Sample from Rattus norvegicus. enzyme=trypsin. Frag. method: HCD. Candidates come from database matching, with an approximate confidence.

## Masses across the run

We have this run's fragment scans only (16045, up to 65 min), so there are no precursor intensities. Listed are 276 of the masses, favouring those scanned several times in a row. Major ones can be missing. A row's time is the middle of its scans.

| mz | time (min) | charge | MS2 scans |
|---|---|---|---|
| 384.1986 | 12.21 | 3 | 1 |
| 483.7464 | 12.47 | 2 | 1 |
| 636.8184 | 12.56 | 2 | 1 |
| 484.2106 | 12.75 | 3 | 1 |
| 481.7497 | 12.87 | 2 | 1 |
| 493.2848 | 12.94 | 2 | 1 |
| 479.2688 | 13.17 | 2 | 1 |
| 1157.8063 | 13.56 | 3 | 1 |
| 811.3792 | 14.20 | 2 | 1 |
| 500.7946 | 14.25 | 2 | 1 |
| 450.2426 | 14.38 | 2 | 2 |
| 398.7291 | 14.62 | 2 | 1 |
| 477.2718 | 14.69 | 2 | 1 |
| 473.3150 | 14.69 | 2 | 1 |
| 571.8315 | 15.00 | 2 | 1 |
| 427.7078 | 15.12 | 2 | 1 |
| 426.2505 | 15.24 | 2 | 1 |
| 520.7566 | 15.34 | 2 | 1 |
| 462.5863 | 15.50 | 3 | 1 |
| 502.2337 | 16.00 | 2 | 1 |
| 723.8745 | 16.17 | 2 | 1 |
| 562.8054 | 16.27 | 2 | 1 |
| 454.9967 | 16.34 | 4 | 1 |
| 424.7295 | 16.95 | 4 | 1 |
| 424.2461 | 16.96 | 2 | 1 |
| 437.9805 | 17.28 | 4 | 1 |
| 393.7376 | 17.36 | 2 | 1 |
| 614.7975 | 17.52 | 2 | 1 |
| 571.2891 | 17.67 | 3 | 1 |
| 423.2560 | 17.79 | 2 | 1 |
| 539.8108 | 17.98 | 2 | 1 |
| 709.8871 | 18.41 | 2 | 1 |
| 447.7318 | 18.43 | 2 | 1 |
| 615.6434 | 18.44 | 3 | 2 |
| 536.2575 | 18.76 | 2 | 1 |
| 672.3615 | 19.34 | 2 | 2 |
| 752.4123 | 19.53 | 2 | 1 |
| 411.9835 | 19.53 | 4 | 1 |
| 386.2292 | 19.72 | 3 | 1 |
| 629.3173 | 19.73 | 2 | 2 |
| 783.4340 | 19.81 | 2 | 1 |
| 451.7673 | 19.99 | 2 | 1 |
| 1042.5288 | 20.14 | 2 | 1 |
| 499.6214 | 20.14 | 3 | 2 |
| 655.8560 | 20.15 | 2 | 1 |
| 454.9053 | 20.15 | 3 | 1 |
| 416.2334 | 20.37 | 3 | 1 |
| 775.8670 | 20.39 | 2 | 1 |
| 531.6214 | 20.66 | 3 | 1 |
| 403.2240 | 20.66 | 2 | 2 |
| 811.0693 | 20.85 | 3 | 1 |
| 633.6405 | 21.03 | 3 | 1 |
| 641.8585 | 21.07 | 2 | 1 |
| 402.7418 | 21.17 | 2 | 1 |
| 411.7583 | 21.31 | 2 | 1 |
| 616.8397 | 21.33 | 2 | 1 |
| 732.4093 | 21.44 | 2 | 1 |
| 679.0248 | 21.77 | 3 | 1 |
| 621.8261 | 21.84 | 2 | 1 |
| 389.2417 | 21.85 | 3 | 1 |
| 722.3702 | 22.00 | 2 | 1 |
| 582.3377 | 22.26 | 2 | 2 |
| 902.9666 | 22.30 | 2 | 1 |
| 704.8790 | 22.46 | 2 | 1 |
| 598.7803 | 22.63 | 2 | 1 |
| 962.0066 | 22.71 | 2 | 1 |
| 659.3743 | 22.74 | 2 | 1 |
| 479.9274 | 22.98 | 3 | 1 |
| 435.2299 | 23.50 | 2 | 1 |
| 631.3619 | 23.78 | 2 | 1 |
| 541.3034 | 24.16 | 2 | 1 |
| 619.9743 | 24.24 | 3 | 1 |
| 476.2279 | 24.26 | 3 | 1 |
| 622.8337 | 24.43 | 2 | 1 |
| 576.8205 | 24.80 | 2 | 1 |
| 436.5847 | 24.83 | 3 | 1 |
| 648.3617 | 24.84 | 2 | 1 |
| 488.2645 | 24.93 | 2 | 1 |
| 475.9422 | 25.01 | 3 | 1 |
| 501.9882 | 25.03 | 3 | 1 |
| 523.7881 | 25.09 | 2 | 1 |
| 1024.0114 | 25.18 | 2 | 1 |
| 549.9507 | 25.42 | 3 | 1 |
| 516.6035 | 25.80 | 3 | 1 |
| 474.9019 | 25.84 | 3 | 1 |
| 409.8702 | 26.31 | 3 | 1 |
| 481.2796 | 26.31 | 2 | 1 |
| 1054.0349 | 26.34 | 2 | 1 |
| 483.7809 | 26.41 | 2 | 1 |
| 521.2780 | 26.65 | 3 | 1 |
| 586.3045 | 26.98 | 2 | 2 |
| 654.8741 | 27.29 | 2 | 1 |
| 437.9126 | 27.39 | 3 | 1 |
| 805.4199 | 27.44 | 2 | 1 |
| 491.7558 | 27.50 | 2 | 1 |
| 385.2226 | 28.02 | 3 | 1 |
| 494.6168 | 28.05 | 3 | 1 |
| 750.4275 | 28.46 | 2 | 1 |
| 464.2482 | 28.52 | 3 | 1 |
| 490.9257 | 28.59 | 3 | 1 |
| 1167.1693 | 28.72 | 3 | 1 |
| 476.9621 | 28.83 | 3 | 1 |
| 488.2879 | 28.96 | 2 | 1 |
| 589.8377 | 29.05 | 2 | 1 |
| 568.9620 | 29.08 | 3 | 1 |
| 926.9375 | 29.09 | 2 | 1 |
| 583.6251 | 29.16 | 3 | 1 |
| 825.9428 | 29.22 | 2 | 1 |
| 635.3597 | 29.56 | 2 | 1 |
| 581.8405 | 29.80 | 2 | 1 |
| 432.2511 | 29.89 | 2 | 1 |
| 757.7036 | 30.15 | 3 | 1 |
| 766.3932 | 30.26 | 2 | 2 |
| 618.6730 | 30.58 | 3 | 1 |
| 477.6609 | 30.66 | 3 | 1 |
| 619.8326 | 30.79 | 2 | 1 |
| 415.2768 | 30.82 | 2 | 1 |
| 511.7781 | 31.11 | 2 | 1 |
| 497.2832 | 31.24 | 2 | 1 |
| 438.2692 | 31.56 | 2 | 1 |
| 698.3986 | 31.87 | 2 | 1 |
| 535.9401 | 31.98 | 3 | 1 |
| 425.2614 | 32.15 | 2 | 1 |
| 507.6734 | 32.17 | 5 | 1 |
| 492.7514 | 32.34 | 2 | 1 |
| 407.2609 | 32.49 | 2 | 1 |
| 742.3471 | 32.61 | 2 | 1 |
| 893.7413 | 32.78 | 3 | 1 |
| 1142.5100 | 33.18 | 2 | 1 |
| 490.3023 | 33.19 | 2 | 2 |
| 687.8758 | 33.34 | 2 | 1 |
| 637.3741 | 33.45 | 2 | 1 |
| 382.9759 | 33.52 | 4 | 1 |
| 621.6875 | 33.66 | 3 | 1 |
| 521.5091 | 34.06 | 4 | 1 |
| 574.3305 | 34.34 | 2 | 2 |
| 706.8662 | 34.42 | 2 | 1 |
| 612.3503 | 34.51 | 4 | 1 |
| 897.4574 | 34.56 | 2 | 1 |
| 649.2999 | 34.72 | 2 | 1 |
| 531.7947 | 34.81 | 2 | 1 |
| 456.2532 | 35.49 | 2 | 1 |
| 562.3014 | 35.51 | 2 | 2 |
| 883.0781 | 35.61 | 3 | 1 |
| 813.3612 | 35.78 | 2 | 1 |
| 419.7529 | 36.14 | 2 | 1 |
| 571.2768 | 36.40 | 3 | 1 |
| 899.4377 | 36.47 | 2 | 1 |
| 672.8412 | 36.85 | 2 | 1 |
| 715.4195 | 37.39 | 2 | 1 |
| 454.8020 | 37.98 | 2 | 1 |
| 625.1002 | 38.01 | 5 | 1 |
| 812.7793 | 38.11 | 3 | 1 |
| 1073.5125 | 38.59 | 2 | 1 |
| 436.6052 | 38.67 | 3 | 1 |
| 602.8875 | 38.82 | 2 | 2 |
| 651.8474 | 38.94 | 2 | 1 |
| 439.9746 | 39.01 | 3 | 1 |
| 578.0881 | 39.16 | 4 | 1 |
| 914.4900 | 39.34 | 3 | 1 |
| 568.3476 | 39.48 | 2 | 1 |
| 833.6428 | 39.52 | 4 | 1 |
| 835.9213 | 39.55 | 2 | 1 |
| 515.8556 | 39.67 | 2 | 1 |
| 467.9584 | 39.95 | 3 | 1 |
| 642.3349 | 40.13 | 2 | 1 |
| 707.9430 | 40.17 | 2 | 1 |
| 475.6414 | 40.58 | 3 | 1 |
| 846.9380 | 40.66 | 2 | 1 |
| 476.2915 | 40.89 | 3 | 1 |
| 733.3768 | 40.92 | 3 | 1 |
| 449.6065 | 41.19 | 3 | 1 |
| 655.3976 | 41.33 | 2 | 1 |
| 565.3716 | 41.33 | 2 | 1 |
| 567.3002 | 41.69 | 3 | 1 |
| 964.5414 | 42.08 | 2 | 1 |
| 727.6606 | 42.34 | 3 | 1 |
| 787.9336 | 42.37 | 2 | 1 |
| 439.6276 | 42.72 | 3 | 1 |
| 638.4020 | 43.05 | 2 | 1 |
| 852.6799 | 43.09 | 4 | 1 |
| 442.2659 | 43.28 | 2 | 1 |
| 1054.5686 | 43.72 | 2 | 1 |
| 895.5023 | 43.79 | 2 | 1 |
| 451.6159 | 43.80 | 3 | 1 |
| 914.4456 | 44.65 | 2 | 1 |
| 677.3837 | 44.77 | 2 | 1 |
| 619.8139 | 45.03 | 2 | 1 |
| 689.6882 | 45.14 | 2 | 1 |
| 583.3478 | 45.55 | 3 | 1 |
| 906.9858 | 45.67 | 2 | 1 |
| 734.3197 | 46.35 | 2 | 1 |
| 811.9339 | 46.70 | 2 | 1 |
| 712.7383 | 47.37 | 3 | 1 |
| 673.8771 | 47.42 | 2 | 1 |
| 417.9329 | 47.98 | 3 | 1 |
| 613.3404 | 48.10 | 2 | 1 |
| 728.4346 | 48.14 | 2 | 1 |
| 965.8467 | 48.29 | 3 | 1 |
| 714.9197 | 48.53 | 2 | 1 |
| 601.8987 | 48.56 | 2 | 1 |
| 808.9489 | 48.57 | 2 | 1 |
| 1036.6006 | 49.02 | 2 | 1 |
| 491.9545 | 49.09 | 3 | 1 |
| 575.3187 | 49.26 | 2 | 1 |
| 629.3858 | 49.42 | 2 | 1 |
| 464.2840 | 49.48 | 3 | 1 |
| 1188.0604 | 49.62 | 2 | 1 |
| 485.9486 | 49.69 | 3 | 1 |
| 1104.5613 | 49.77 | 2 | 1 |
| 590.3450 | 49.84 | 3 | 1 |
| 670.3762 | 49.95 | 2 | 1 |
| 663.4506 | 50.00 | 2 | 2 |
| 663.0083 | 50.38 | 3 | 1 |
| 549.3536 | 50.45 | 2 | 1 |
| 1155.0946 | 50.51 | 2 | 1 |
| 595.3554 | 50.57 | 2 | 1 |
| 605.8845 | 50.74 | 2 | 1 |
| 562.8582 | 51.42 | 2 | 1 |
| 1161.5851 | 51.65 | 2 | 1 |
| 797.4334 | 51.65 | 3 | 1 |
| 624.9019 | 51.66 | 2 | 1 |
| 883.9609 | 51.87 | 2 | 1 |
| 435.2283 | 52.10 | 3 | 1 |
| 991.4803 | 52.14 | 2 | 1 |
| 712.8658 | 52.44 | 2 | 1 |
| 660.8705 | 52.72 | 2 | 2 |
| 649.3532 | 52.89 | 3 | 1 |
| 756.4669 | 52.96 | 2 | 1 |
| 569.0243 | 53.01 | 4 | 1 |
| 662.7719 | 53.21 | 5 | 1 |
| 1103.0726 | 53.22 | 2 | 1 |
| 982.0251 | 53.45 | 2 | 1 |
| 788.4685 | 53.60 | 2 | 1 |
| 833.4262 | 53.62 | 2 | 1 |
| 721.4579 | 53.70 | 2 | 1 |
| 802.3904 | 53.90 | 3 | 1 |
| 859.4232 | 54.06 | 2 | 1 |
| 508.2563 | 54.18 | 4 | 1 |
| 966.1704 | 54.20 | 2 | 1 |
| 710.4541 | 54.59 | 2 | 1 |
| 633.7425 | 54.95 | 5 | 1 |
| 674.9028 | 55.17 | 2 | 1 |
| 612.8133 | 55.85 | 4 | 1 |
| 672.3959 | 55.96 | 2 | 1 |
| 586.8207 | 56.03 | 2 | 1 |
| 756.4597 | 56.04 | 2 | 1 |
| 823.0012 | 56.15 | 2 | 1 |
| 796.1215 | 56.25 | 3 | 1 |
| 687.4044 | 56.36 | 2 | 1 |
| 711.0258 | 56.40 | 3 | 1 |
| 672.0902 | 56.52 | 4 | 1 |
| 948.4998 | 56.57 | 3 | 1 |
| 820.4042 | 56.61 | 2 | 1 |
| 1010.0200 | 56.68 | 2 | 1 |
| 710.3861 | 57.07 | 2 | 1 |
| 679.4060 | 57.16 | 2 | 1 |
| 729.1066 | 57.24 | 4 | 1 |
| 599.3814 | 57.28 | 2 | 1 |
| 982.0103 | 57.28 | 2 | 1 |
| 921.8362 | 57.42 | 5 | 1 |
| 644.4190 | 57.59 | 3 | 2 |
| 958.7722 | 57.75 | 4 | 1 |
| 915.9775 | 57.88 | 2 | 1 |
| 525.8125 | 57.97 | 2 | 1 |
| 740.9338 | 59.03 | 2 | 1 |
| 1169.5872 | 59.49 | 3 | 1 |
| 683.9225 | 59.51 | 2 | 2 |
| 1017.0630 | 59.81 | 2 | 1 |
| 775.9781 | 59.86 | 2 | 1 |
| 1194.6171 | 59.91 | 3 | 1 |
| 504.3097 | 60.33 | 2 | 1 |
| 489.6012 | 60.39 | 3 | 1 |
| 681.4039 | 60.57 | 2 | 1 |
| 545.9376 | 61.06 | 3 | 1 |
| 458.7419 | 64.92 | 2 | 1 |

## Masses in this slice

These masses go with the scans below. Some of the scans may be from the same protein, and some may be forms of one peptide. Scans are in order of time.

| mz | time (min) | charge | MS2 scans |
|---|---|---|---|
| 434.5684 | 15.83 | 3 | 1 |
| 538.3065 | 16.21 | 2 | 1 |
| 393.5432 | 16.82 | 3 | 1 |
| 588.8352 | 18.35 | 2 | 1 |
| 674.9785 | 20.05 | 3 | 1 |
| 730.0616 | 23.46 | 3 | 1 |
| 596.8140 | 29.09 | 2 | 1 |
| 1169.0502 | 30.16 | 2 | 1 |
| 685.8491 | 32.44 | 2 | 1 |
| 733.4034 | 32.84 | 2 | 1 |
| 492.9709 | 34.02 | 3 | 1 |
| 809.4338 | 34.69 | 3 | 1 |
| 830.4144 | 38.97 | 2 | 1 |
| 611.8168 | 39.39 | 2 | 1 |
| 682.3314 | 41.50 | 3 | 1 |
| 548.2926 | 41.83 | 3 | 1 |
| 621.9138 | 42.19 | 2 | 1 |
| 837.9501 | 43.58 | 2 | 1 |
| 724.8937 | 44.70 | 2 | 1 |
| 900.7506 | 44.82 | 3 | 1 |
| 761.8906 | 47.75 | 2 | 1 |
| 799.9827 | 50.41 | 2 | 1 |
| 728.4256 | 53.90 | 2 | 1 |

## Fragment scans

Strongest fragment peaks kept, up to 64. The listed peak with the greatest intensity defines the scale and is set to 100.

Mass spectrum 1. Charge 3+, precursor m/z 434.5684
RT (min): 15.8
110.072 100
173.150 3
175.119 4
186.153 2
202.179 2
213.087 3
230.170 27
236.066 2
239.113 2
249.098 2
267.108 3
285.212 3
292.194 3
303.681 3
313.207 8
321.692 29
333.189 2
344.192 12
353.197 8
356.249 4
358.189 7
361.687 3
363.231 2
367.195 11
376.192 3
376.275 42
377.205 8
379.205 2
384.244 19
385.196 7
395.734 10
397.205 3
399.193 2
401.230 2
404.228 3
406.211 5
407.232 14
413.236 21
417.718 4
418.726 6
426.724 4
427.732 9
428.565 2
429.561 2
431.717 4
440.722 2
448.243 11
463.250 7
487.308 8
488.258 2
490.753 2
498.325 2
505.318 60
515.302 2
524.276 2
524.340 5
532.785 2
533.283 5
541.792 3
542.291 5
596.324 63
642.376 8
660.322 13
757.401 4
Peptide: [TMT6plex]-M[Oxidation]APDHEK[TMT6plex] - 99%
Marked peaks: 110.072 [imm. H]; 596.324 [b4-CH4SO]; 505.318 [y2]; 376.275 [y1]; 321.692 [y3^2]; 230.170 [cleaved tag]; 413.236 [p-CH4SO^3]; 384.244 [b2-CH4SO]; 660.322 [b4]; 448.243 [b2]; 427.732 [y5^2]; 487.308 [y2-H2O]; 642.376 [y3]; 377.205 [b1]; 463.250 [y6^2]; 418.726 [y5-H2O^2]; 757.401 [y4]; 267.108 [internal-HE]; 213.087 [internal-PD]; 239.113 [internal-HE-CO]; 399.193 [b5^2]; 428.565 [p-H2O^3]; 379.205 [y4^2]; 249.098 [internal-HE-H2O]

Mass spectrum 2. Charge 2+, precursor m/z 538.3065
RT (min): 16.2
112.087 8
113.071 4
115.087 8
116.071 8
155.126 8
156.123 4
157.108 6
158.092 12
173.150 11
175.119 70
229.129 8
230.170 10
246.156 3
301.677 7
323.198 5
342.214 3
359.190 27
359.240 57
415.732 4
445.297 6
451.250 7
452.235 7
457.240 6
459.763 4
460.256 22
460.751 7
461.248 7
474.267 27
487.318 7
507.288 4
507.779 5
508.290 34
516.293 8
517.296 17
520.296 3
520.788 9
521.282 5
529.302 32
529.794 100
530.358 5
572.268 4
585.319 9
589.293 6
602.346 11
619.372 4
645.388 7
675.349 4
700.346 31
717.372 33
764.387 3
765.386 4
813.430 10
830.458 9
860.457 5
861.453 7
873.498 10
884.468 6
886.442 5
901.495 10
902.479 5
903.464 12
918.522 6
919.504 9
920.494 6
Peptide: [TMT6plex]-TRDDLAR - 95%
Marked peaks: 529.794 [p-NH3^2]; 175.119 [y1]; 359.240 [y3]; 717.372 [b4]; 529.302 [p-H2O^2]; 700.346 [b4-NH3]; 359.190 [b4^2]; 474.267 [y4]; 158.092 [y1-NH3]; 602.346 [b3]; 873.498 [a6]; 230.170 [cleaved tag]; 901.495 [b6]; 813.430 [b5-NH3]; 585.319 [b3-NH3]; 830.458 [b5]; 112.087 [imm. R-NH3]; 229.129 [y2-NH3]; 487.318 [b2]; 451.250 [b6^2]; 884.468 [b6-NH3]; 157.108 [y1-H2O]; 589.293 [y5]; 457.240 [y4-NH3]; 572.268 [y5-NH3]; 415.732 [b5^2]; 342.214 [y3-NH3]; 246.156 [y2]

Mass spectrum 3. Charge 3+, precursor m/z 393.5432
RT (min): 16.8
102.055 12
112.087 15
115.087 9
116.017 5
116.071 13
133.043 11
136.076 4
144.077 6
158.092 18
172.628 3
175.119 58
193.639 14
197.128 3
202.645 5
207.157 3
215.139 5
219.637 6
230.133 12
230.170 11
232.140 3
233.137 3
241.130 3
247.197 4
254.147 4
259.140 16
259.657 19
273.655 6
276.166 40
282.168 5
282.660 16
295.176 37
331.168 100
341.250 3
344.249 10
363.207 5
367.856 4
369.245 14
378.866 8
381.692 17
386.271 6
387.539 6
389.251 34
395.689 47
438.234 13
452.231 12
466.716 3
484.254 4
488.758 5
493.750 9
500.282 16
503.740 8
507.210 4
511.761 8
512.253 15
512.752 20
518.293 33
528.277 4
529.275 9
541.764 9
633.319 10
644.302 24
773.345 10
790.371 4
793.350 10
Peptide: [TMT6plex]-RC[Carbamidomethyl]DELTR - 99%
Marked peaks: 331.168 [b3^2]; 175.119 [y1]; 395.689 [b4^2]; 276.166 [y2]; 389.251 [y3]; 518.293 [y4]; 644.302 [b3-NH3]; 158.092 [y1-NH3]; 259.140 [y2-NH3]; 500.282 [y4-H2O]; 112.087 [imm. R-NH3]; 193.639 [b1^2]; 102.055 [imm. E]; 452.231 [b5^2]; 230.170 [cleaved tag]; 133.043 [imm. C(cam)]; 773.345 [b4-NH3]; 633.319 [y5]; 793.350 [y6]; 529.275 [b2-NH3]; 493.750 [b6-H2O^2]; 387.539 [p-H2O^3]; 273.655 [b2^2]; 386.271 [b1]; 215.139 [internal-LT]; 790.371 [b4]; 197.128 [internal-LT-H2O]

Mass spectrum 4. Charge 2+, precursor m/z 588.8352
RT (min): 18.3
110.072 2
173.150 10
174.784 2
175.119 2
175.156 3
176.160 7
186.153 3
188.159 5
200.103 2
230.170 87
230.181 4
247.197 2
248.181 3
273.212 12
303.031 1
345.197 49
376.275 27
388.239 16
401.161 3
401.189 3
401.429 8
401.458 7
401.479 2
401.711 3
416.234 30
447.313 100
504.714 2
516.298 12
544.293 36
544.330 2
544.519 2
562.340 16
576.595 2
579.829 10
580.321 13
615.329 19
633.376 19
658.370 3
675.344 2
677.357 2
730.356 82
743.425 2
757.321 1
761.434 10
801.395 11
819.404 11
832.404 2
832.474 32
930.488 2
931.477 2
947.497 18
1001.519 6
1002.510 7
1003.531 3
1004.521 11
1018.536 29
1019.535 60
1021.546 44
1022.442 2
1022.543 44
Peptide: [TMT6plex]-DAQADAK[TMT6plex] - 99%
Marked peaks: 447.313 [y2]; 230.170 [cleaved tag]; 730.356 [b5]; 345.197 [b1]; 544.293 [b3]; 832.474 [y6]; 416.234 [b2]; 376.275 [y1]; 633.376 [y4]; 615.329 [b4]; 562.340 [y3]; 388.239 [a2]; 580.321 [p-NH3^2]; 516.298 [a3]; 801.395 [b6]; 761.434 [y5]; 579.829 [p-H2O^2]; 743.425 [y5-H2O]; 544.330 [y3-H2O]; 200.103 [internal-AQ]

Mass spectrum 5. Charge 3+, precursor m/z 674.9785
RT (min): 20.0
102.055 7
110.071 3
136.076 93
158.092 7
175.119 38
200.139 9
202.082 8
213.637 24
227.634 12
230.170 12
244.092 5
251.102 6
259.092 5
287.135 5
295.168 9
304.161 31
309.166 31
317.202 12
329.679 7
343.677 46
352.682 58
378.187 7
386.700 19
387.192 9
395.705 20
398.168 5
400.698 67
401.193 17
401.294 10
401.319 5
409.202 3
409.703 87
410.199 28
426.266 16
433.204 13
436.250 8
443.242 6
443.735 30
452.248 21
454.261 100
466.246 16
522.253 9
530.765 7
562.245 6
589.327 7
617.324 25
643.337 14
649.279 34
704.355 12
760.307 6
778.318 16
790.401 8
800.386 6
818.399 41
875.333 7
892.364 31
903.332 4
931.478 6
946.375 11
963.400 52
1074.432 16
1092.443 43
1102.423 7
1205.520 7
Peptide: [TMT6plex]-SHYSNIEANESEEER - 99%
Marked peaks: 454.261 [b2]; 136.076 [imm. Y]; 409.703 [b5^2]; 400.698 [b5-H2O^2]; 352.682 [b4^2]; 963.400 [y8]; 343.677 [b4-H2O^2]; 1092.443 [y9]; 818.399 [b5]; 175.119 [y1]; 649.279 [y5]; 892.364 [y7]; 304.161 [y2]; 309.166 [b3^2]; 617.324 [b3]; 401.193 [b5-NH3^2]; 426.266 [a2]; 778.318 [y6]; 1074.432 [y9-H2O]; 466.246 [b6^2]; 433.204 [y3]; 230.170 [cleaved tag]; 317.202 [b1]; 704.355 [b4]; 227.634 [b2^2]; 946.375 [y8-NH3]; 522.253 [b7-NH3^2]; 790.401 [a5]; 436.250 [b2-H2O]; 202.082 [internal-SN]; 589.327 [a3]; 158.092 [y1-NH3]; 1205.520 [y10]; 530.765 [b7^2]; 102.055 [imm. E]; 875.333 [y7-NH3]; 931.478 [b6]; 562.245 [y4]; 251.102 [internal-YS]; 800.386 [b5-H2O]; 760.307 [y6-H2O]; 287.135 [y2-NH3]; 244.092 [internal-NE]; 259.092 [internal-EE]; 110.071 [imm. H]

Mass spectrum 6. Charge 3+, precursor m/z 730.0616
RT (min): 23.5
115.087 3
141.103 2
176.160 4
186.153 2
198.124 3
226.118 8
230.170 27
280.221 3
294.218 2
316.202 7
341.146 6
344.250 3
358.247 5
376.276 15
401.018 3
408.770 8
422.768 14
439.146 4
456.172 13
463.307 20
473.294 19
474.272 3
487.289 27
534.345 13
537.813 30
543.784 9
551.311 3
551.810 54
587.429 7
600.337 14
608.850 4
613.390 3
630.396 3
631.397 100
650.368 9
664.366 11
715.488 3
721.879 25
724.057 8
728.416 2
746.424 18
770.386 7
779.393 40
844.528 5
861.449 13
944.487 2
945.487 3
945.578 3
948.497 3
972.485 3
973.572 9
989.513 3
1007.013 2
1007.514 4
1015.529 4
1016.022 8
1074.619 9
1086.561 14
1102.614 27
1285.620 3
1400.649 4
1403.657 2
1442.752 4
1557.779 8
Peptide: [TMT6plex]-K[TMT6plex]QEEEPQDDPASK[TMT6plex] - 99%
Marked peaks: 631.397 [y4]; 551.810 [b5^2]; 779.393 [b9^2]; 487.289 [b4^2]; 230.170 [cleaved tag]; 1102.614 [b5]; 721.879 [b8^2]; 463.307 [y2]; 746.424 [y5]; 376.276 [y1]; 600.337 [b6^2]; 422.768 [b3^2]; 1086.561 [y8]; 534.345 [y3]; 861.449 [y6]; 456.172 [internal-PQDD]; 664.366 [b7^2]; 543.784 [y8^2]; 1074.619 [a5]; 973.572 [b4]; 226.118 [internal-PQ]; 724.057 [p-H2O^3]; 1557.779 [b9]; 316.202 [y4^2]; 770.386 [b9-H2O^2]; 587.429 [b1]; 341.146 [internal-PQD]; 358.247 [b2^2]; 844.528 [b3]; 1442.752 [b8]; 945.578 [a4]; 715.488 [b2]; 613.390 [y4-H2O]; 198.124 [internal-PQ-CO]; 972.485 [y7-NH3]; 989.513 [y7]; 294.218 [b1^2]; 728.416 [y5-H2O]

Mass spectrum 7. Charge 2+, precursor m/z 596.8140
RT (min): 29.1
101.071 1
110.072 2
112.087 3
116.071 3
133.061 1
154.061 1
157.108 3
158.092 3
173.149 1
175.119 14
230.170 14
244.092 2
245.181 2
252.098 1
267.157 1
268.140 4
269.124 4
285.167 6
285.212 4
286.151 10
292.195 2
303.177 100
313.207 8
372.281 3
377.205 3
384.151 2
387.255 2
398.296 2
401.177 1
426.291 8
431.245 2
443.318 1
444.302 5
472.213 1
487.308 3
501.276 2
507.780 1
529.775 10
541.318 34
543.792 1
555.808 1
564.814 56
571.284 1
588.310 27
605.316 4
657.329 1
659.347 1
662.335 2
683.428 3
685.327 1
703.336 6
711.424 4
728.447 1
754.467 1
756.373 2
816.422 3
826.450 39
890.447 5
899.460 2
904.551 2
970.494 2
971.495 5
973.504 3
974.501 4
Peptide: [TMT6plex]-M[Oxidation]LN[Deamidated]GLDQR - 99%
Marked peaks: 303.177 [y2]; 564.814 [p-CH4SO^2]; 826.450 [b6-CH4SO]; 541.318 [b3-CH4SO]; 588.310 [y5]; 175.119 [y1]; 230.170 [cleaved tag]; 286.151 [y2-NH3]; 426.291 [b2-CH4SO]; 285.167 [y2-H2O]; 703.336 [y6]; 890.447 [b6]; 711.424 [b5-CH4SO]; 605.316 [b3]; 377.205 [b1]; 158.092 [y1-NH3]; 816.422 [y7]; 112.087 [imm. R-NH3]; 157.108 [y1-H2O]; 662.335 [b4]; 244.092 [internal-DQ]; 101.071 [imm. Q]; 685.327 [y6-H2O]; 401.177 [y3-NH3]; 571.284 [y5-NH3]

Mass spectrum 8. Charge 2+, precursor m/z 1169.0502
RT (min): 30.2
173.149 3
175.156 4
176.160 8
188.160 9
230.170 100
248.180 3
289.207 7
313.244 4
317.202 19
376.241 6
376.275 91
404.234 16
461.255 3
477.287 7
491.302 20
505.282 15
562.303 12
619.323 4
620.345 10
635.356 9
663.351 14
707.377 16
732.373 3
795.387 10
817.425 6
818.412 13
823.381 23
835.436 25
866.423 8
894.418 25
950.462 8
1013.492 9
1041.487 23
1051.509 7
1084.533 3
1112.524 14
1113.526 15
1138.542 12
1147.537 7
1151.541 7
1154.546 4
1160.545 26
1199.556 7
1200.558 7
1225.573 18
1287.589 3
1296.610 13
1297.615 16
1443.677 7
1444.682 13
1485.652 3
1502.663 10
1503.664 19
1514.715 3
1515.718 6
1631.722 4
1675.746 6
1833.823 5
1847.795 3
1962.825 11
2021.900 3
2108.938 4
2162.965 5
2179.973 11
Peptide: [TMT6plex]-SSTGTC[Carbamidomethyl]AFASSTDQSEDK[TMT6plex] - 99%
Marked peaks: 230.170 [cleaved tag]; 376.275 [y1]; 1160.545 [p-NH3^2]; 835.436 [y5]; 894.418 [b7]; 1041.487 [b8]; 823.381 [b6]; 491.302 [y2]; 317.202 [b1]; 1225.573 [y9]; 707.377 [y4]; 1297.615 [y10 M+1]; 404.234 [b2]; 1113.526 [b9 M+1]; 505.282 [b3]; 663.351 [b5]; 1112.524 [b9]; 1296.610 [y10]; 818.412 [y5-NH3]; 562.303 [b4]; 1138.542 [y8]; 795.387 [a6]; 1502.663 [b13]; 620.345 [y3]; 635.356 [a5]; 1013.492 [a8]; 866.423 [a7]; 950.462 [y6]; 1200.558 [b10 M+1]; 477.287 [a3]; 1199.556 [b10]; 1051.509 [y7]; 1443.677 [y11]; 289.207 [a1]; 817.425 [y5-H2O]; 376.241 [a2]; 1514.715 [y12]; 1084.533 [a9]

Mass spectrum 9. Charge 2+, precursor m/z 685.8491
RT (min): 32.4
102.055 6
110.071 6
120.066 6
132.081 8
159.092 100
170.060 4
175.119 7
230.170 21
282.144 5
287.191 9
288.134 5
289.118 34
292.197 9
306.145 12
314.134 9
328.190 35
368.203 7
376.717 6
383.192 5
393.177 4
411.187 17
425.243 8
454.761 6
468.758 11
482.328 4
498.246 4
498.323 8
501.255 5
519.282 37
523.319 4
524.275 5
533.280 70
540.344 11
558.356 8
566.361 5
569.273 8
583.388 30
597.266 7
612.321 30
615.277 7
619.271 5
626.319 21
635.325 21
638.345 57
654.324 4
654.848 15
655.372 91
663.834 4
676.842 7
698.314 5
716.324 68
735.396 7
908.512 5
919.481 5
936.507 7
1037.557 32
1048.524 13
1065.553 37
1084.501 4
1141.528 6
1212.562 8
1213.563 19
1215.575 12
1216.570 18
Peptide: [TMT6plex]-GPRDPPSEWT - 99%
Marked peaks: 159.092 [imm. W]; 655.372 [b4]; 533.280 [b8^2]; 716.324 [y6]; 638.345 [b4-NH3]; 1065.553 [b8]; 1037.557 [a8]; 626.319 [b9^2]; 230.170 [cleaved tag]; 411.187 [internal-PPSE]; 1048.524 [b8-NH3]; 306.145 [y2]; 468.758 [b7^2]; 540.344 [b3]; 287.191 [b1]; 314.134 [internal-PSE]; 425.243 [b6^2]; 676.842 [p-H2O^2]; 597.266 [internal-PPSEW]; 735.396 [b5-NH3]; 368.203 [b5-NH3^2]; 936.507 [b7]; 102.055 [y1-H2O]; 120.066 [y1]; 376.717 [b5^2]; 524.275 [b8-H2O^2]; 288.134 [y2-H2O]; 619.271 [y5]; 282.144 [internal-PPS]; 698.314 [y6-H2O]; 908.512 [a7]; 919.481 [b7-NH3]; 523.319 [b3-NH3]; 1084.501 [y9]

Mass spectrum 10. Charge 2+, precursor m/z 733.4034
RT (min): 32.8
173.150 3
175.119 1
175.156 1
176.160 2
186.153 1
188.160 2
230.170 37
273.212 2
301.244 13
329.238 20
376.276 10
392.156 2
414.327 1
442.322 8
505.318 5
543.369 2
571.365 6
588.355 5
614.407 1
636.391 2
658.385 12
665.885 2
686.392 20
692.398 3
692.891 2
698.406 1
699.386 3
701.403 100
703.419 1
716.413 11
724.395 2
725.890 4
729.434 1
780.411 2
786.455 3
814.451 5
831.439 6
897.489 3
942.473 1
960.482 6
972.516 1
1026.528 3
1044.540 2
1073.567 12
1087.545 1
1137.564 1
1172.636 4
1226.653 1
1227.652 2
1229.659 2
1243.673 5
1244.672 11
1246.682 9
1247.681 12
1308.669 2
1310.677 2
Peptide: [TMT6plex]-VLEDQM[Oxidation]EK[TMT6plex] - 99%
Marked peaks: 701.403 [p-CH4SO^2]; 230.170 [cleaved tag]; 686.392 [b4]; 329.238 [b1]; 301.244 [a1]; 1073.567 [y7-CH4SO]; 716.413 [y4-CH4SO]; 376.276 [y1]; 442.322 [b2]; 571.365 [b3]; 831.439 [y5-CH4SO]; 960.482 [y6-CH4SO]; 505.318 [y2]; 814.451 [b5]; 588.355 [y3-CH4SO]; 786.455 [a5]; 1026.528 [b7-CH4SO]; 897.489 [b6-CH4SO]; 780.411 [y4]; 724.395 [p-H2O^2]; 543.369 [a3]; 414.327 [a2]; 1137.564 [y7]

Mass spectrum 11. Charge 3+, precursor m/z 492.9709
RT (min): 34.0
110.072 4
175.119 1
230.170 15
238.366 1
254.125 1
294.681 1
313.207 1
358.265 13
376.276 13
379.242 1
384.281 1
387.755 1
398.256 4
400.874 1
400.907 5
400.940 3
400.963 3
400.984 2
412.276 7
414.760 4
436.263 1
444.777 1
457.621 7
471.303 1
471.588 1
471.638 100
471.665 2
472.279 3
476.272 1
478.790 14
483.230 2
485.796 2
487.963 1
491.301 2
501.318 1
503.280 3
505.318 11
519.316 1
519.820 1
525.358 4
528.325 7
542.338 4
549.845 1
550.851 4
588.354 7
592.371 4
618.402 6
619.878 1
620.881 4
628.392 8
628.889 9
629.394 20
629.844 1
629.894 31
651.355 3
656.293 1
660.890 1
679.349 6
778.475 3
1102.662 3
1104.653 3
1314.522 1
Peptide: [TMT6plex]-M[Oxidation]VINRLEK[TMT6plex] - 90%
Marked peaks: 471.638 [p-CH4SO^3]; 230.170 [cleaved tag]; 358.265 [y1-H2O]; 376.276 [y1]; 505.318 [y2]; 412.276 [b2-CH4SO]; 618.402 [y3]; 550.851 [y7^2]; 525.358 [b3-CH4SO]; 542.338 [y7-NH3^2]; 379.242 [y4-NH3^2]; 501.318 [y6^2]; 444.777 [y5^2]; 387.755 [y4^2]; 476.272 [b2]; 436.263 [y5-NH3^2]

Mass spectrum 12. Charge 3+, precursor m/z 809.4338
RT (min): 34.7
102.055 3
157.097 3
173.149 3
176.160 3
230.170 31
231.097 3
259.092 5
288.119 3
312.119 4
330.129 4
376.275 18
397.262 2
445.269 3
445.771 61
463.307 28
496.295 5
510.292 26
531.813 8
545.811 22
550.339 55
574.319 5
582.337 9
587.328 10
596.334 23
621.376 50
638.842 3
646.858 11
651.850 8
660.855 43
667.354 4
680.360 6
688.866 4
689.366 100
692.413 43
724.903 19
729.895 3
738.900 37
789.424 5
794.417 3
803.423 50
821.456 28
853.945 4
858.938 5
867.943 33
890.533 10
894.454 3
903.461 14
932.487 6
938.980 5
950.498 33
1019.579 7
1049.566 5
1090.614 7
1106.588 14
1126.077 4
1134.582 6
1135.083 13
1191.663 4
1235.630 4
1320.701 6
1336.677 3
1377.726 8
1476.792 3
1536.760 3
Peptide: [TMT6plex]-SK[TMT6plex]TDEATEGVEEAASSK[TMT6plex] - 98%
Marked peaks: 689.366 [b9^2]; 445.771 [b4^2]; 550.339 [y3]; 803.423 [b11^2]; 621.376 [y4]; 692.413 [y5]; 660.855 [b8^2]; 738.900 [b10^2]; 867.943 [b12^2]; 950.498 [y7]; 230.170 [cleaved tag]; 821.456 [y6]; 463.307 [y2]; 510.292 [b5^2]; 596.334 [b7^2]; 545.811 [b6^2]; 376.275 [y1]; 1106.588 [y9]; 903.461 [b13^2]; 587.328 [b7-H2O^2]; 890.533 [b4]; 1377.726 [b9]; 651.850 [b8-H2O^2]; 1090.614 [b6]; 1019.579 [b5]; 932.487 [y7-H2O]; 680.360 [b9-H2O^2]; 1320.701 [b8]; 858.938 [b12-H2O^2]; 259.092 [internal-EE]; 938.980 [b14^2]; 1049.566 [y8]; 1235.630 [y10]; 312.119 [internal-EEA-H2O]; 1191.663 [b7]; 330.129 [internal-EEA]; 729.895 [b10-H2O^2]; 1536.760 [y13]; 1336.677 [y11]; 1476.792 [b10]; 794.417 [b11-H2O^2]; 157.097 [internal-GV]; 231.097 [internal-TE]; 894.454 [b13-H2O^2]; 102.055 [imm. E]; 288.119 [internal-TEG]

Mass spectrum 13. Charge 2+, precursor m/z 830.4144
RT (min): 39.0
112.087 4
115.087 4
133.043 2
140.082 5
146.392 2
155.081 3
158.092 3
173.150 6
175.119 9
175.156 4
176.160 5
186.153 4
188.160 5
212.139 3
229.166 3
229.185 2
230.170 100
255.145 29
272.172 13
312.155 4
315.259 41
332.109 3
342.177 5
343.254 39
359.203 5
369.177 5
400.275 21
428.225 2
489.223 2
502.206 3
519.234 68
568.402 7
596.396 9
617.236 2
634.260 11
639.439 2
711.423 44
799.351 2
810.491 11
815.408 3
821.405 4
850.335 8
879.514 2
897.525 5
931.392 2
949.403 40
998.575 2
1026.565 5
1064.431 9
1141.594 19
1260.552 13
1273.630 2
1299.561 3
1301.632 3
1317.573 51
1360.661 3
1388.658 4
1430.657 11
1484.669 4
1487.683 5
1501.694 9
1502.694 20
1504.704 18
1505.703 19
Peptide: [TMT6plex]-IGPVDVSEDC[Carbamidomethyl]SPR - 99%
Marked peaks: 230.170 [cleaved tag]; 519.234 [y4]; 1317.573 [y12]; 711.423 [b5]; 315.259 [a1]; 949.403 [y8]; 343.254 [b1]; 255.145 [y2-NH3]; 400.275 [b2]; 1141.594 [b9]; 272.172 [y2]; 1260.552 [y11]; 810.491 [b6]; 634.260 [y5]; 1064.431 [y9]; 175.119 [y1]; 596.396 [b4]; 850.335 [y7]; 568.402 [a4]; 897.525 [b7]; 342.177 [y3-NH3]; 369.177 [internal-GPVD]; 359.203 [y3]; 1026.565 [b8]; 1388.658 [b11]; 821.405 [p-H2O^2]; 312.155 [internal-PVD]; 112.087 [imm. R-NH3]; 158.092 [y1-NH3]; 1301.632 [b10]; 332.109 [internal-SED]; 1299.561 [y12-H2O]; 155.081 [internal-GP]; 1360.661 [a11]; 502.206 [y4-NH3]; 931.392 [y8-H2O]; 1273.630 [a10]; 133.043 [imm. C(cam)]; 617.236 [y5-NH3]; 998.575 [a8]; 879.514 [b7-H2O]

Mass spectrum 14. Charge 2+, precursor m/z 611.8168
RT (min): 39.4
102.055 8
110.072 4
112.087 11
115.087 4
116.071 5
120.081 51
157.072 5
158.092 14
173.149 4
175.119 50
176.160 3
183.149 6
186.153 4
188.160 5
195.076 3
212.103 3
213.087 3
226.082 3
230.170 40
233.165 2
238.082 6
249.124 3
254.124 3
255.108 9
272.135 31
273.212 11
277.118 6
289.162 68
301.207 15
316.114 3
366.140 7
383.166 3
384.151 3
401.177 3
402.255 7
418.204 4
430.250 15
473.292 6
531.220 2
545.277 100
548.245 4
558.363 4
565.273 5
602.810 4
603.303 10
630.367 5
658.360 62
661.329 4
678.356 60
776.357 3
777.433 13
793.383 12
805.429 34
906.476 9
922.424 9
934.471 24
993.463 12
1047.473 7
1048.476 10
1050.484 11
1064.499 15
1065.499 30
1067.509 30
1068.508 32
Peptide: [TMT6plex]-AEDLFENR - 99%
Marked peaks: 545.277 [b3]; 289.162 [y2]; 658.360 [b4]; 678.356 [y5]; 120.081 [imm. F]; 175.119 [y1]; 230.170 [cleaved tag]; 805.429 [b5]; 272.135 [y2-NH3]; 934.471 [b6]; 430.250 [b2]; 301.207 [b1]; 158.092 [y1-NH3]; 777.433 [a5]; 793.383 [y6]; 273.212 [a1]; 112.087 [imm. R-NH3]; 603.303 [p-NH3^2]; 922.424 [y7]; 906.476 [a6]; 102.055 [imm. E]; 402.255 [a2]; 277.118 [internal-FE]; 630.367 [a4]; 565.273 [y4]; 602.810 [p-H2O^2]; 661.329 [y5-NH3]; 418.204 [y3]; 548.245 [y4-NH3]; 776.357 [y6-NH3]; 249.124 [internal-FE-CO]; 401.177 [y3-NH3]

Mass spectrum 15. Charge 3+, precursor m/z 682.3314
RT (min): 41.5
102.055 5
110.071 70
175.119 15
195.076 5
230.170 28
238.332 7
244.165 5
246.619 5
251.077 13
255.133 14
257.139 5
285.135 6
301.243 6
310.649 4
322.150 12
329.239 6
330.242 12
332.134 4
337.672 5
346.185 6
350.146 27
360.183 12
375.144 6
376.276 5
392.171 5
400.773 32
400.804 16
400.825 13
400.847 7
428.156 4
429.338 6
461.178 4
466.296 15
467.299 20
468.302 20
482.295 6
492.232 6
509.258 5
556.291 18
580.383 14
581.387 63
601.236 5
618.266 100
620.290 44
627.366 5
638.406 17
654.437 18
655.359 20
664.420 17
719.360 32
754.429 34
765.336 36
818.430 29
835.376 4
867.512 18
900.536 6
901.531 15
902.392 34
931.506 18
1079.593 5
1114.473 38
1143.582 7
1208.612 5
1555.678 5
Peptide: [TMT6plex]-DM[Oxidation]QVVLPDHFPEC[Carbamidomethyl]GR - 99%
Marked peaks: 618.266 [y5]; 110.071 [imm. H]; 620.290 [b3]; 1114.473 [y9]; 765.336 [y6]; 902.392 [y7]; 754.429 [b5-CH4SO]; 719.360 [b4]; 818.430 [b5]; 230.170 [cleaved tag]; 350.146 [internal-PDH]; 655.359 [b4-CH4SO]; 867.512 [b6-CH4SO]; 931.506 [b6]; 556.291 [b3-CH4SO]; 175.119 [y1]; 1143.582 [b8]; 285.135 [internal-HF]; 375.144 [y3-NH3]; 492.232 [b2]; 1079.593 [b8-CH4SO]; 102.055 [imm. E]; 257.139 [internal-HF-CO]; 392.171 [y3]; 601.236 [y5-NH3]

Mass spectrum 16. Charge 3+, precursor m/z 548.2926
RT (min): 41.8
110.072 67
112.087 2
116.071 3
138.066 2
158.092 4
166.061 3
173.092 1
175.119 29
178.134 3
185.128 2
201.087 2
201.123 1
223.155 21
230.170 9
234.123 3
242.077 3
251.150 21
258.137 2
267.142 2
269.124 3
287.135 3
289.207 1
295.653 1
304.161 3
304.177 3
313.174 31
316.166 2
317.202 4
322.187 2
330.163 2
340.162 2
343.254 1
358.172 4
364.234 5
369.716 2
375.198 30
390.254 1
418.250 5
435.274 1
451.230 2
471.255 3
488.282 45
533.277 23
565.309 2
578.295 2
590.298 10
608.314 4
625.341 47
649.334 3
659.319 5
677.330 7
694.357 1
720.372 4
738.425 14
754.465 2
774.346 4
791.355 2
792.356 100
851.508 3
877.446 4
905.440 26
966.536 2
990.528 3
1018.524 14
Peptide: [TMT6plex]-STDGSDLLHIAER - 99%
Marked peaks: 792.356 [b6]; 110.072 [imm. H]; 625.341 [y5]; 488.282 [y4]; 313.174 [y5^2]; 375.198 [y3]; 175.119 [y1]; 905.440 [b7]; 533.277 [b3]; 251.150 [internal-LH]; 223.155 [internal-LH-CO]; 738.425 [y6]; 1018.524 [b8]; 590.298 [b4]; 230.170 [cleaved tag]; 677.330 [b5]; 418.250 [b2]; 364.234 [internal-LLH]; 659.319 [b5-H2O]; 608.314 [y5-NH3]; 774.346 [b6-H2O]; 877.446 [a7]; 317.202 [b1]; 358.172 [y3-NH3]; 158.092 [y1-NH3]; 287.135 [y2-NH3]; 851.508 [y7]; 304.161 [y2]; 990.528 [a8]; 471.255 [y4-NH3]; 649.334 [a5]; 112.087 [imm. R-NH3]; 369.716 [y6^2]; 185.128 [internal-IA]; 201.087 [internal-AE]; 322.187 [internal-HIA]; 578.295 [b9^2]; 451.230 [internal-HIAE]; 966.536 [y8]; 173.092 [internal-AE-CO]; 435.274 [internal-LHIA]; 390.254 [a2]; 289.207 [a1]

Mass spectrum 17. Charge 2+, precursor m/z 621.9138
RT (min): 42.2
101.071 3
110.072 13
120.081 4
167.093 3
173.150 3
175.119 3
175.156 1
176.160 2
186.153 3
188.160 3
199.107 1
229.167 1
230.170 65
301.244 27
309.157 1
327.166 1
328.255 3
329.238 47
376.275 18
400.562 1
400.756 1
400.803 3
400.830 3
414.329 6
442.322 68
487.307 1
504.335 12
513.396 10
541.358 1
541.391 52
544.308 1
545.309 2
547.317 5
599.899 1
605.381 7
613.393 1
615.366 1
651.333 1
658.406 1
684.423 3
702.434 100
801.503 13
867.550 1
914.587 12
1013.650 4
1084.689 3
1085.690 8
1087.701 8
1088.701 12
Peptide: [TMT6plex]-VLVPTQK[TMT6plex] - 99%
Marked peaks: 702.434 [y4]; 442.322 [b2]; 230.170 [cleaved tag]; 541.391 [b3]; 329.238 [b1]; 301.244 [a1]; 376.275 [y1]; 801.503 [y5]; 504.335 [y2]; 914.587 [y6]; 513.396 [a3]; 605.381 [y3]; 414.329 [a2]; 684.423 [y4-H2O]; 101.071 [imm. Q]; 487.307 [y2-NH3]; 613.393 [p-NH3^2]; 199.107 [internal-PT]; 867.550 [b6]; 309.157 [internal-PTQ-H2O]; 327.166 [internal-PTQ]

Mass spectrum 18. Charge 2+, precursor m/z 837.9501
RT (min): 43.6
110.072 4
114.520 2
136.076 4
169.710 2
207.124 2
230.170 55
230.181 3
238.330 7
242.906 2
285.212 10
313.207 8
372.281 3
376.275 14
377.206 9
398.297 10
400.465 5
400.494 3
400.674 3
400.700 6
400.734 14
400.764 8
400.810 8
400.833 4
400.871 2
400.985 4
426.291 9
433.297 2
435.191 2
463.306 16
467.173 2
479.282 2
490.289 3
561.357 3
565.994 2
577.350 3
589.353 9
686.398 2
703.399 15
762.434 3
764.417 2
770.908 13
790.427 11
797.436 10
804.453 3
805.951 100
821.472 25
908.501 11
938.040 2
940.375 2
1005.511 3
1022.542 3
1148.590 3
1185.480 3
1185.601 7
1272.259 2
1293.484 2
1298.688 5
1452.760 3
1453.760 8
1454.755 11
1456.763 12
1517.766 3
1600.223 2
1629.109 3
Peptide: [TMT6plex]-M[Oxidation]LYNSPFNSK[TMT6plex] - 99%
Marked peaks: 805.951 [p-CH4SO^2]; 230.170 [cleaved tag]; 821.472 [y5]; 463.306 [y2]; 703.399 [b4-CH4SO]; 376.275 [y1]; 908.501 [y6]; 790.427 [b5-CH4SO]; 589.353 [b3-CH4SO]; 377.206 [b1]; 426.291 [b2-CH4SO]; 1185.601 [y8]; 1298.688 [y9]; 136.076 [imm. Y]; 577.350 [y3]; 490.289 [b2]; 1148.590 [b8-CH4SO]; 1022.542 [y7]; 1005.511 [y7-NH3]; 804.453 [y5-NH3]

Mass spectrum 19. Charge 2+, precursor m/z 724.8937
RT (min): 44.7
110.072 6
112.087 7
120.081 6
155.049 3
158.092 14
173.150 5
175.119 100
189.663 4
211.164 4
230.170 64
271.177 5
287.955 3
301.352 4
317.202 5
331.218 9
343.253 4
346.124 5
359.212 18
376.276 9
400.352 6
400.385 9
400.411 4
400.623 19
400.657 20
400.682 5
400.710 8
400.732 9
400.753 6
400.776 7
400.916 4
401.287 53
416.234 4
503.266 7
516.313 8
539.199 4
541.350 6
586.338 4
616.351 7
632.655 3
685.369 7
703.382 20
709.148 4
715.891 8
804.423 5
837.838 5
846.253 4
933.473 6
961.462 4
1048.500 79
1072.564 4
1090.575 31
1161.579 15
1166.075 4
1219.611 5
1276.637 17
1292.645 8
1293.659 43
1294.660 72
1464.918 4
Peptide: [TMT6plex]-EGSLSTEDLLR - 99%
Marked peaks: 175.119 [y1]; 1048.500 [b8]; 230.170 [cleaved tag]; 401.287 [y3]; 1090.575 [y10]; 703.382 [b5]; 359.212 [b1]; 1161.579 [b9]; 158.092 [y1-NH3]; 331.218 [a1]; 516.313 [y4]; 715.891 [p-H2O^2]; 503.266 [b3]; 616.351 [b4]; 685.369 [b5-H2O]; 112.087 [imm. R-NH3]; 933.473 [b7]; 271.177 [y2-NH3]; 804.423 [b6]; 346.124 [internal-TED]; 1072.564 [y10-H2O]; 416.234 [b2]

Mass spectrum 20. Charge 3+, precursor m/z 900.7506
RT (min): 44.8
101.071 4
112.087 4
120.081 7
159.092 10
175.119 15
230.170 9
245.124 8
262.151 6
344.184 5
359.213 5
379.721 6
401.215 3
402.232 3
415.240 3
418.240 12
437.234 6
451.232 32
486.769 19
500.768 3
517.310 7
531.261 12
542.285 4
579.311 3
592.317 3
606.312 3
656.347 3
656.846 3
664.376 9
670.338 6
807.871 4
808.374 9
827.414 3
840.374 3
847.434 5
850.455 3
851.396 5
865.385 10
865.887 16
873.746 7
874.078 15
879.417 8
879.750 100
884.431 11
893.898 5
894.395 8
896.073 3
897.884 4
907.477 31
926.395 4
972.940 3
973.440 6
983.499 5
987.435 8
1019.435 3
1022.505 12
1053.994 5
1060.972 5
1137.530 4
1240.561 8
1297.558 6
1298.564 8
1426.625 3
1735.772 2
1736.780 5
Peptide: [TMT6plex]-EGDRVDVM[Oxidation]QQC[Carbamidomethyl]DDGWFVGVSR - 99%
Marked peaks: 451.232 [b6^2]; 907.477 [y8]; 175.119 [y1]; 1022.505 [y9]; 418.240 [y4]; 531.261 [b3]; 884.431 [b6-NH3]; 159.092 [imm. W]; 230.170 [cleaved tag]; 664.376 [y6]; 879.417 [p-CH4SO^3]; 1298.564 [y11 M+1]; 245.124 [y2-NH3]; 120.081 [imm. F]; 517.310 [y5]; 262.151 [y2]; 1297.558 [y11]; 670.338 [b4-NH3]; 983.499 [b7-NH3]; 344.184 [b4^2]; 359.213 [b1]; 1137.530 [y10]; 112.087 [imm. R-NH3]; 101.071 [imm. Q]; 850.455 [y7]; 500.768 [b7^2]; 401.215 [y4-NH3]

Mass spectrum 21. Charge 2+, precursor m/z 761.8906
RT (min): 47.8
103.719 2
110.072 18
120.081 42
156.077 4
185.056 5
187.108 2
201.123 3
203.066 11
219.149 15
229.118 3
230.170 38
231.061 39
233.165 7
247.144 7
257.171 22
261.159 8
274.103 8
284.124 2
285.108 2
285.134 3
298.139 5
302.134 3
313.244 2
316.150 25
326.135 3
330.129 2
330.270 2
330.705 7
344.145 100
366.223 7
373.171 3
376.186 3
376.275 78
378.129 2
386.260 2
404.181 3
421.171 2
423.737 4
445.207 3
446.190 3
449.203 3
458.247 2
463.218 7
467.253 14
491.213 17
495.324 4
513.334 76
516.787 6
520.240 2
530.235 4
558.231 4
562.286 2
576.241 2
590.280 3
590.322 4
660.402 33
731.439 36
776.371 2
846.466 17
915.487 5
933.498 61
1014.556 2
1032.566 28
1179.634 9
Peptide: DDLFVSDAFHK[TMT6plex] - 99%
Marked peaks: 344.145 [b3]; 376.275 [y1]; 513.334 [y2]; 933.498 [y6]; 120.081 [imm. F]; 231.061 [b2]; 230.170 [cleaved tag]; 731.439 [y4]; 660.402 [y3]; 1032.566 [y7]; 316.150 [a3]; 110.072 [imm. H]; 491.213 [b4]; 846.466 [y5]; 219.149 [internal-FV-CO]; 467.253 [y6^2]; 203.066 [a2]; 1179.634 [y8]; 261.159 [internal-LF]; 274.103 [internal-SDA]; 233.165 [internal-LF-CO]; 247.144 [internal-FV]; 463.218 [a4]; 516.787 [y7^2]; 915.487 [y6-H2O]; 423.737 [y5^2]; 590.322 [y8^2]; 495.324 [y2-H2O]; 302.134 [internal-VSD]; 229.118 [internal-DL]; 285.134 [internal-FH]; 201.123 [internal-DL-CO]; 373.171 [internal-VSDA]; 326.135 [b3-H2O]; 590.280 [b5]; 449.203 [internal-FVSD]; 376.186 [internal-DLF]; 284.124 [internal-VSD-H2O]; 1014.556 [y7-H2O]; 562.286 [a5]; 187.108 [internal-VS]; 421.171 [internal-SDAF]; 458.247 [y6-H2O^2]

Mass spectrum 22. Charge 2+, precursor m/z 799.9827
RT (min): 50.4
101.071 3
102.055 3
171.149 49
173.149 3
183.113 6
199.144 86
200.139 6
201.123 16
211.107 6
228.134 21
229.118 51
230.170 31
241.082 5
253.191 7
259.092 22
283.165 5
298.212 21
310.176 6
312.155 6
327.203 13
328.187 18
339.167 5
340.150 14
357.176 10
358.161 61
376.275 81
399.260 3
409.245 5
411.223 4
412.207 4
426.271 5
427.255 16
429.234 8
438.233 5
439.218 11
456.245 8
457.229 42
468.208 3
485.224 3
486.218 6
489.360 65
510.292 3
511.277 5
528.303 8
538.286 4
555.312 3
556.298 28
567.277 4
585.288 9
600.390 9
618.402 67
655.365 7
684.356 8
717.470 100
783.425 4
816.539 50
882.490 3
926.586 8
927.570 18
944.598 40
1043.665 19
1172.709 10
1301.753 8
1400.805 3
Peptide: VVVEEVQVVELK[TMT6plex] - 99%
Marked peaks: 717.470 [y4]; 199.144 [b2]; 376.275 [y1]; 618.402 [y3]; 489.360 [y2]; 358.161 [internal-VEE]; 229.118 [internal-VE]; 816.539 [y5]; 171.149 [a2]; 457.229 [internal-VVEE]; 944.598 [y6]; 230.170 [cleaved tag]; 556.298 [b5]; 259.092 [internal-EE]; 298.212 [b3]; 228.134 [internal-VQ]; 1043.665 [y7]; 927.570 [y6-NH3]; 328.187 [internal-VVE]; 427.255 [b4]; 201.123 [internal-VE-CO]; 340.150 [internal-VEE-H2O]; 327.203 [internal-VQV]; 1172.709 [y8]; 357.176 [internal-EVQ]; 600.390 [y3-H2O]; 1301.753 [y9]; 926.586 [y6-H2O]; 456.245 [internal-EVQV]; 528.303 [a5]; 655.365 [b6]; 486.218 [internal-EEVQ]; 200.139 [internal-VQ-CO]; 310.176 [internal-VVE-H2O]; 211.107 [internal-VE-H2O]; 339.167 [internal-EVQ-H2O]; 409.245 [b4-H2O]; 241.082 [internal-EE-H2O]; 426.271 [internal-VQVV]; 783.425 [b7]; 538.286 [b5-H2O]; 399.260 [a4]; 102.055 [imm. E]; 882.490 [b8]; 101.071 [imm. Q]

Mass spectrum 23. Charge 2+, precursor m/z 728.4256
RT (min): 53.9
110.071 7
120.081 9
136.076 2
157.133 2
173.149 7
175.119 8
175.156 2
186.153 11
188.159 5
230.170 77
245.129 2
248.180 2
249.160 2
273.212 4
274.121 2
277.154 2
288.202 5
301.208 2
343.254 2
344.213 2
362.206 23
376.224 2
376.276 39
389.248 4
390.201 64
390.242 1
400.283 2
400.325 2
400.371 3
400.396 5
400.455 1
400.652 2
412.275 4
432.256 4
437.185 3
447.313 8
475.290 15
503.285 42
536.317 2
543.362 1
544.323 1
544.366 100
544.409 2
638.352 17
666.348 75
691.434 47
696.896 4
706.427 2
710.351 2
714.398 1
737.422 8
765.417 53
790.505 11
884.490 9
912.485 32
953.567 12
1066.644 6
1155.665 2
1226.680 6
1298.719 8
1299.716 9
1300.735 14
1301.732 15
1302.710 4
Peptide: [TMT6plex]-C[Carbamidomethyl]LYVFPAK[TMT6plex] - 99%
Marked peaks: 544.366 [y3]; 230.170 [cleaved tag]; 666.348 [b3]; 390.201 [b1]; 765.417 [b4]; 691.434 [y4]; 503.285 [b2]; 376.276 [y1]; 912.485 [b5]; 362.206 [a1]; 638.352 [a3]; 475.290 [a2]; 953.567 [y6]; 790.505 [y5]; 120.081 [imm. F]; 884.490 [a5]; 737.422 [a4]; 447.313 [y2]; 1066.644 [y7]; 277.154 [internal-LY]; 136.076 [imm. Y]; 376.224 [internal-LYV]; 249.160 [internal-LY-CO]; 245.129 [internal-FP]

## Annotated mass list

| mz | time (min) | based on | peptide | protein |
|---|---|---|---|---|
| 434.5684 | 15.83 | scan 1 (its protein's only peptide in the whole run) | [TMT6plex]-M[Oxidation]APDHEK[TMT6plex] | Dnajc7 (rests on one peptide) |
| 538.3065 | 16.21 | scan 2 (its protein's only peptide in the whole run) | [TMT6plex]-TRDDLAR | Gsta3 (or a close relative) (rests on one peptide) |
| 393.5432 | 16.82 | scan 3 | [TMT6plex]-RC[Carbamidomethyl]DELTR | Ddx5 |
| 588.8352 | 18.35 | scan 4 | [TMT6plex]-DAQADAK[TMT6plex] | Kctd12 |
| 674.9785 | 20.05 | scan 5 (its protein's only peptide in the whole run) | [TMT6plex]-SHYSNIEANESEEER | Capns1 (rests on one peptide) |
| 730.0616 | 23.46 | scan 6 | [TMT6plex]-K[TMT6plex]QEEEPQDDPASK[TMT6plex] | Ddx21 |
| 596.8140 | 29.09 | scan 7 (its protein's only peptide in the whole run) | [TMT6plex]-M[Oxidation]LN[Deamidated]GLDQR | Rdh16 (rests on one peptide) |
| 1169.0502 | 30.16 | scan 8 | [TMT6plex]-SSTGTC[Carbamidomethyl]AFASSTDQSEDK[TMT6plex] | Kctd12 |
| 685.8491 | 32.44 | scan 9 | [TMT6plex]-GPRDPPSEWT | Ptpn12 |
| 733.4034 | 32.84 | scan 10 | [TMT6plex]-VLEDQM[Oxidation]EK[TMT6plex] | Bank1 |
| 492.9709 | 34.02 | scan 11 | [TMT6plex]-M[Oxidation]VINRLEK[TMT6plex] | Cct8 |
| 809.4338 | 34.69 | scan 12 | [TMT6plex]-SK[TMT6plex]TDEATEGVEEAASSK[TMT6plex] | Ddx21 |
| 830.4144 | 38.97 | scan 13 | [TMT6plex]-IGPVDVSEDC[Carbamidomethyl]SPR | Cd177 |
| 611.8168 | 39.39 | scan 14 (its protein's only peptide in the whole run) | [TMT6plex]-AEDLFENR | Larp4b (rests on one peptide) |
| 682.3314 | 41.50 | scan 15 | [TMT6plex]-DM[Oxidation]QVVLPDHFPEC[Carbamidomethyl]GR | a variant or close relative of Kctd12 |
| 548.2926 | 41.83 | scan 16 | [TMT6plex]-STDGSDLLHIAER | Bank1 |
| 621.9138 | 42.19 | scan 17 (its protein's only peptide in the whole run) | [TMT6plex]-VLVPTQK[TMT6plex] | Ltv1 (rests on one peptide) |
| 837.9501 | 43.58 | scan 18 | [TMT6plex]-M[Oxidation]LYNSPFNSK[TMT6plex] | Bank1 |
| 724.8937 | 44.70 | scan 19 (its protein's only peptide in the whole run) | [TMT6plex]-EGSLSTEDLLR | Mcm3ap (rests on one peptide) |
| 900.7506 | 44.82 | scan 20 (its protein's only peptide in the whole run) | [TMT6plex]-EGDRVDVM[Oxidation]QQC[Carbamidomethyl]DDGWFVGVSR | Sorbs3 (rests on one peptide) |
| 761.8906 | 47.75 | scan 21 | DDLFVSDAFHK[TMT6plex] | Antithrombin-III (A6ID68) |
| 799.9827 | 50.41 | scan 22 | VVVEEVQVVELK[TMT6plex] | Ube2o |
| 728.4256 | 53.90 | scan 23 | [TMT6plex]-C[Carbamidomethyl]LYVFPAK[TMT6plex] | Ube2o |

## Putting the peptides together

- Scans 4, 8 and 15: 3 peptides of Potassium channel tetramerization domain containing 12 (Kctd12, A0A8I5Y7I2) or of its close relatives.
- Scans 6 and 12: 2 peptides of Nucleolar RNA helicase 2 (Ddx21, Q3B8Q1). These scans cover residues 38-54 and 78-90 of its 782 residues.
- Scans 10, 16 and 18: 3 peptides of B-cell scaffold protein with ankyrin repeats 1 (Bank1, A0A8I6AIR4). These scans cover residues 375-387, 533-540 and 756-765 of its 784 residues.
- Scans 22 and 23: 2 peptides of (E3-independent) E2 ubiquitin-conjugating enzyme (Ube2o, A0A8I6A0W6). These scans cover residues 292-303 and 351-358 of its 1291 residues.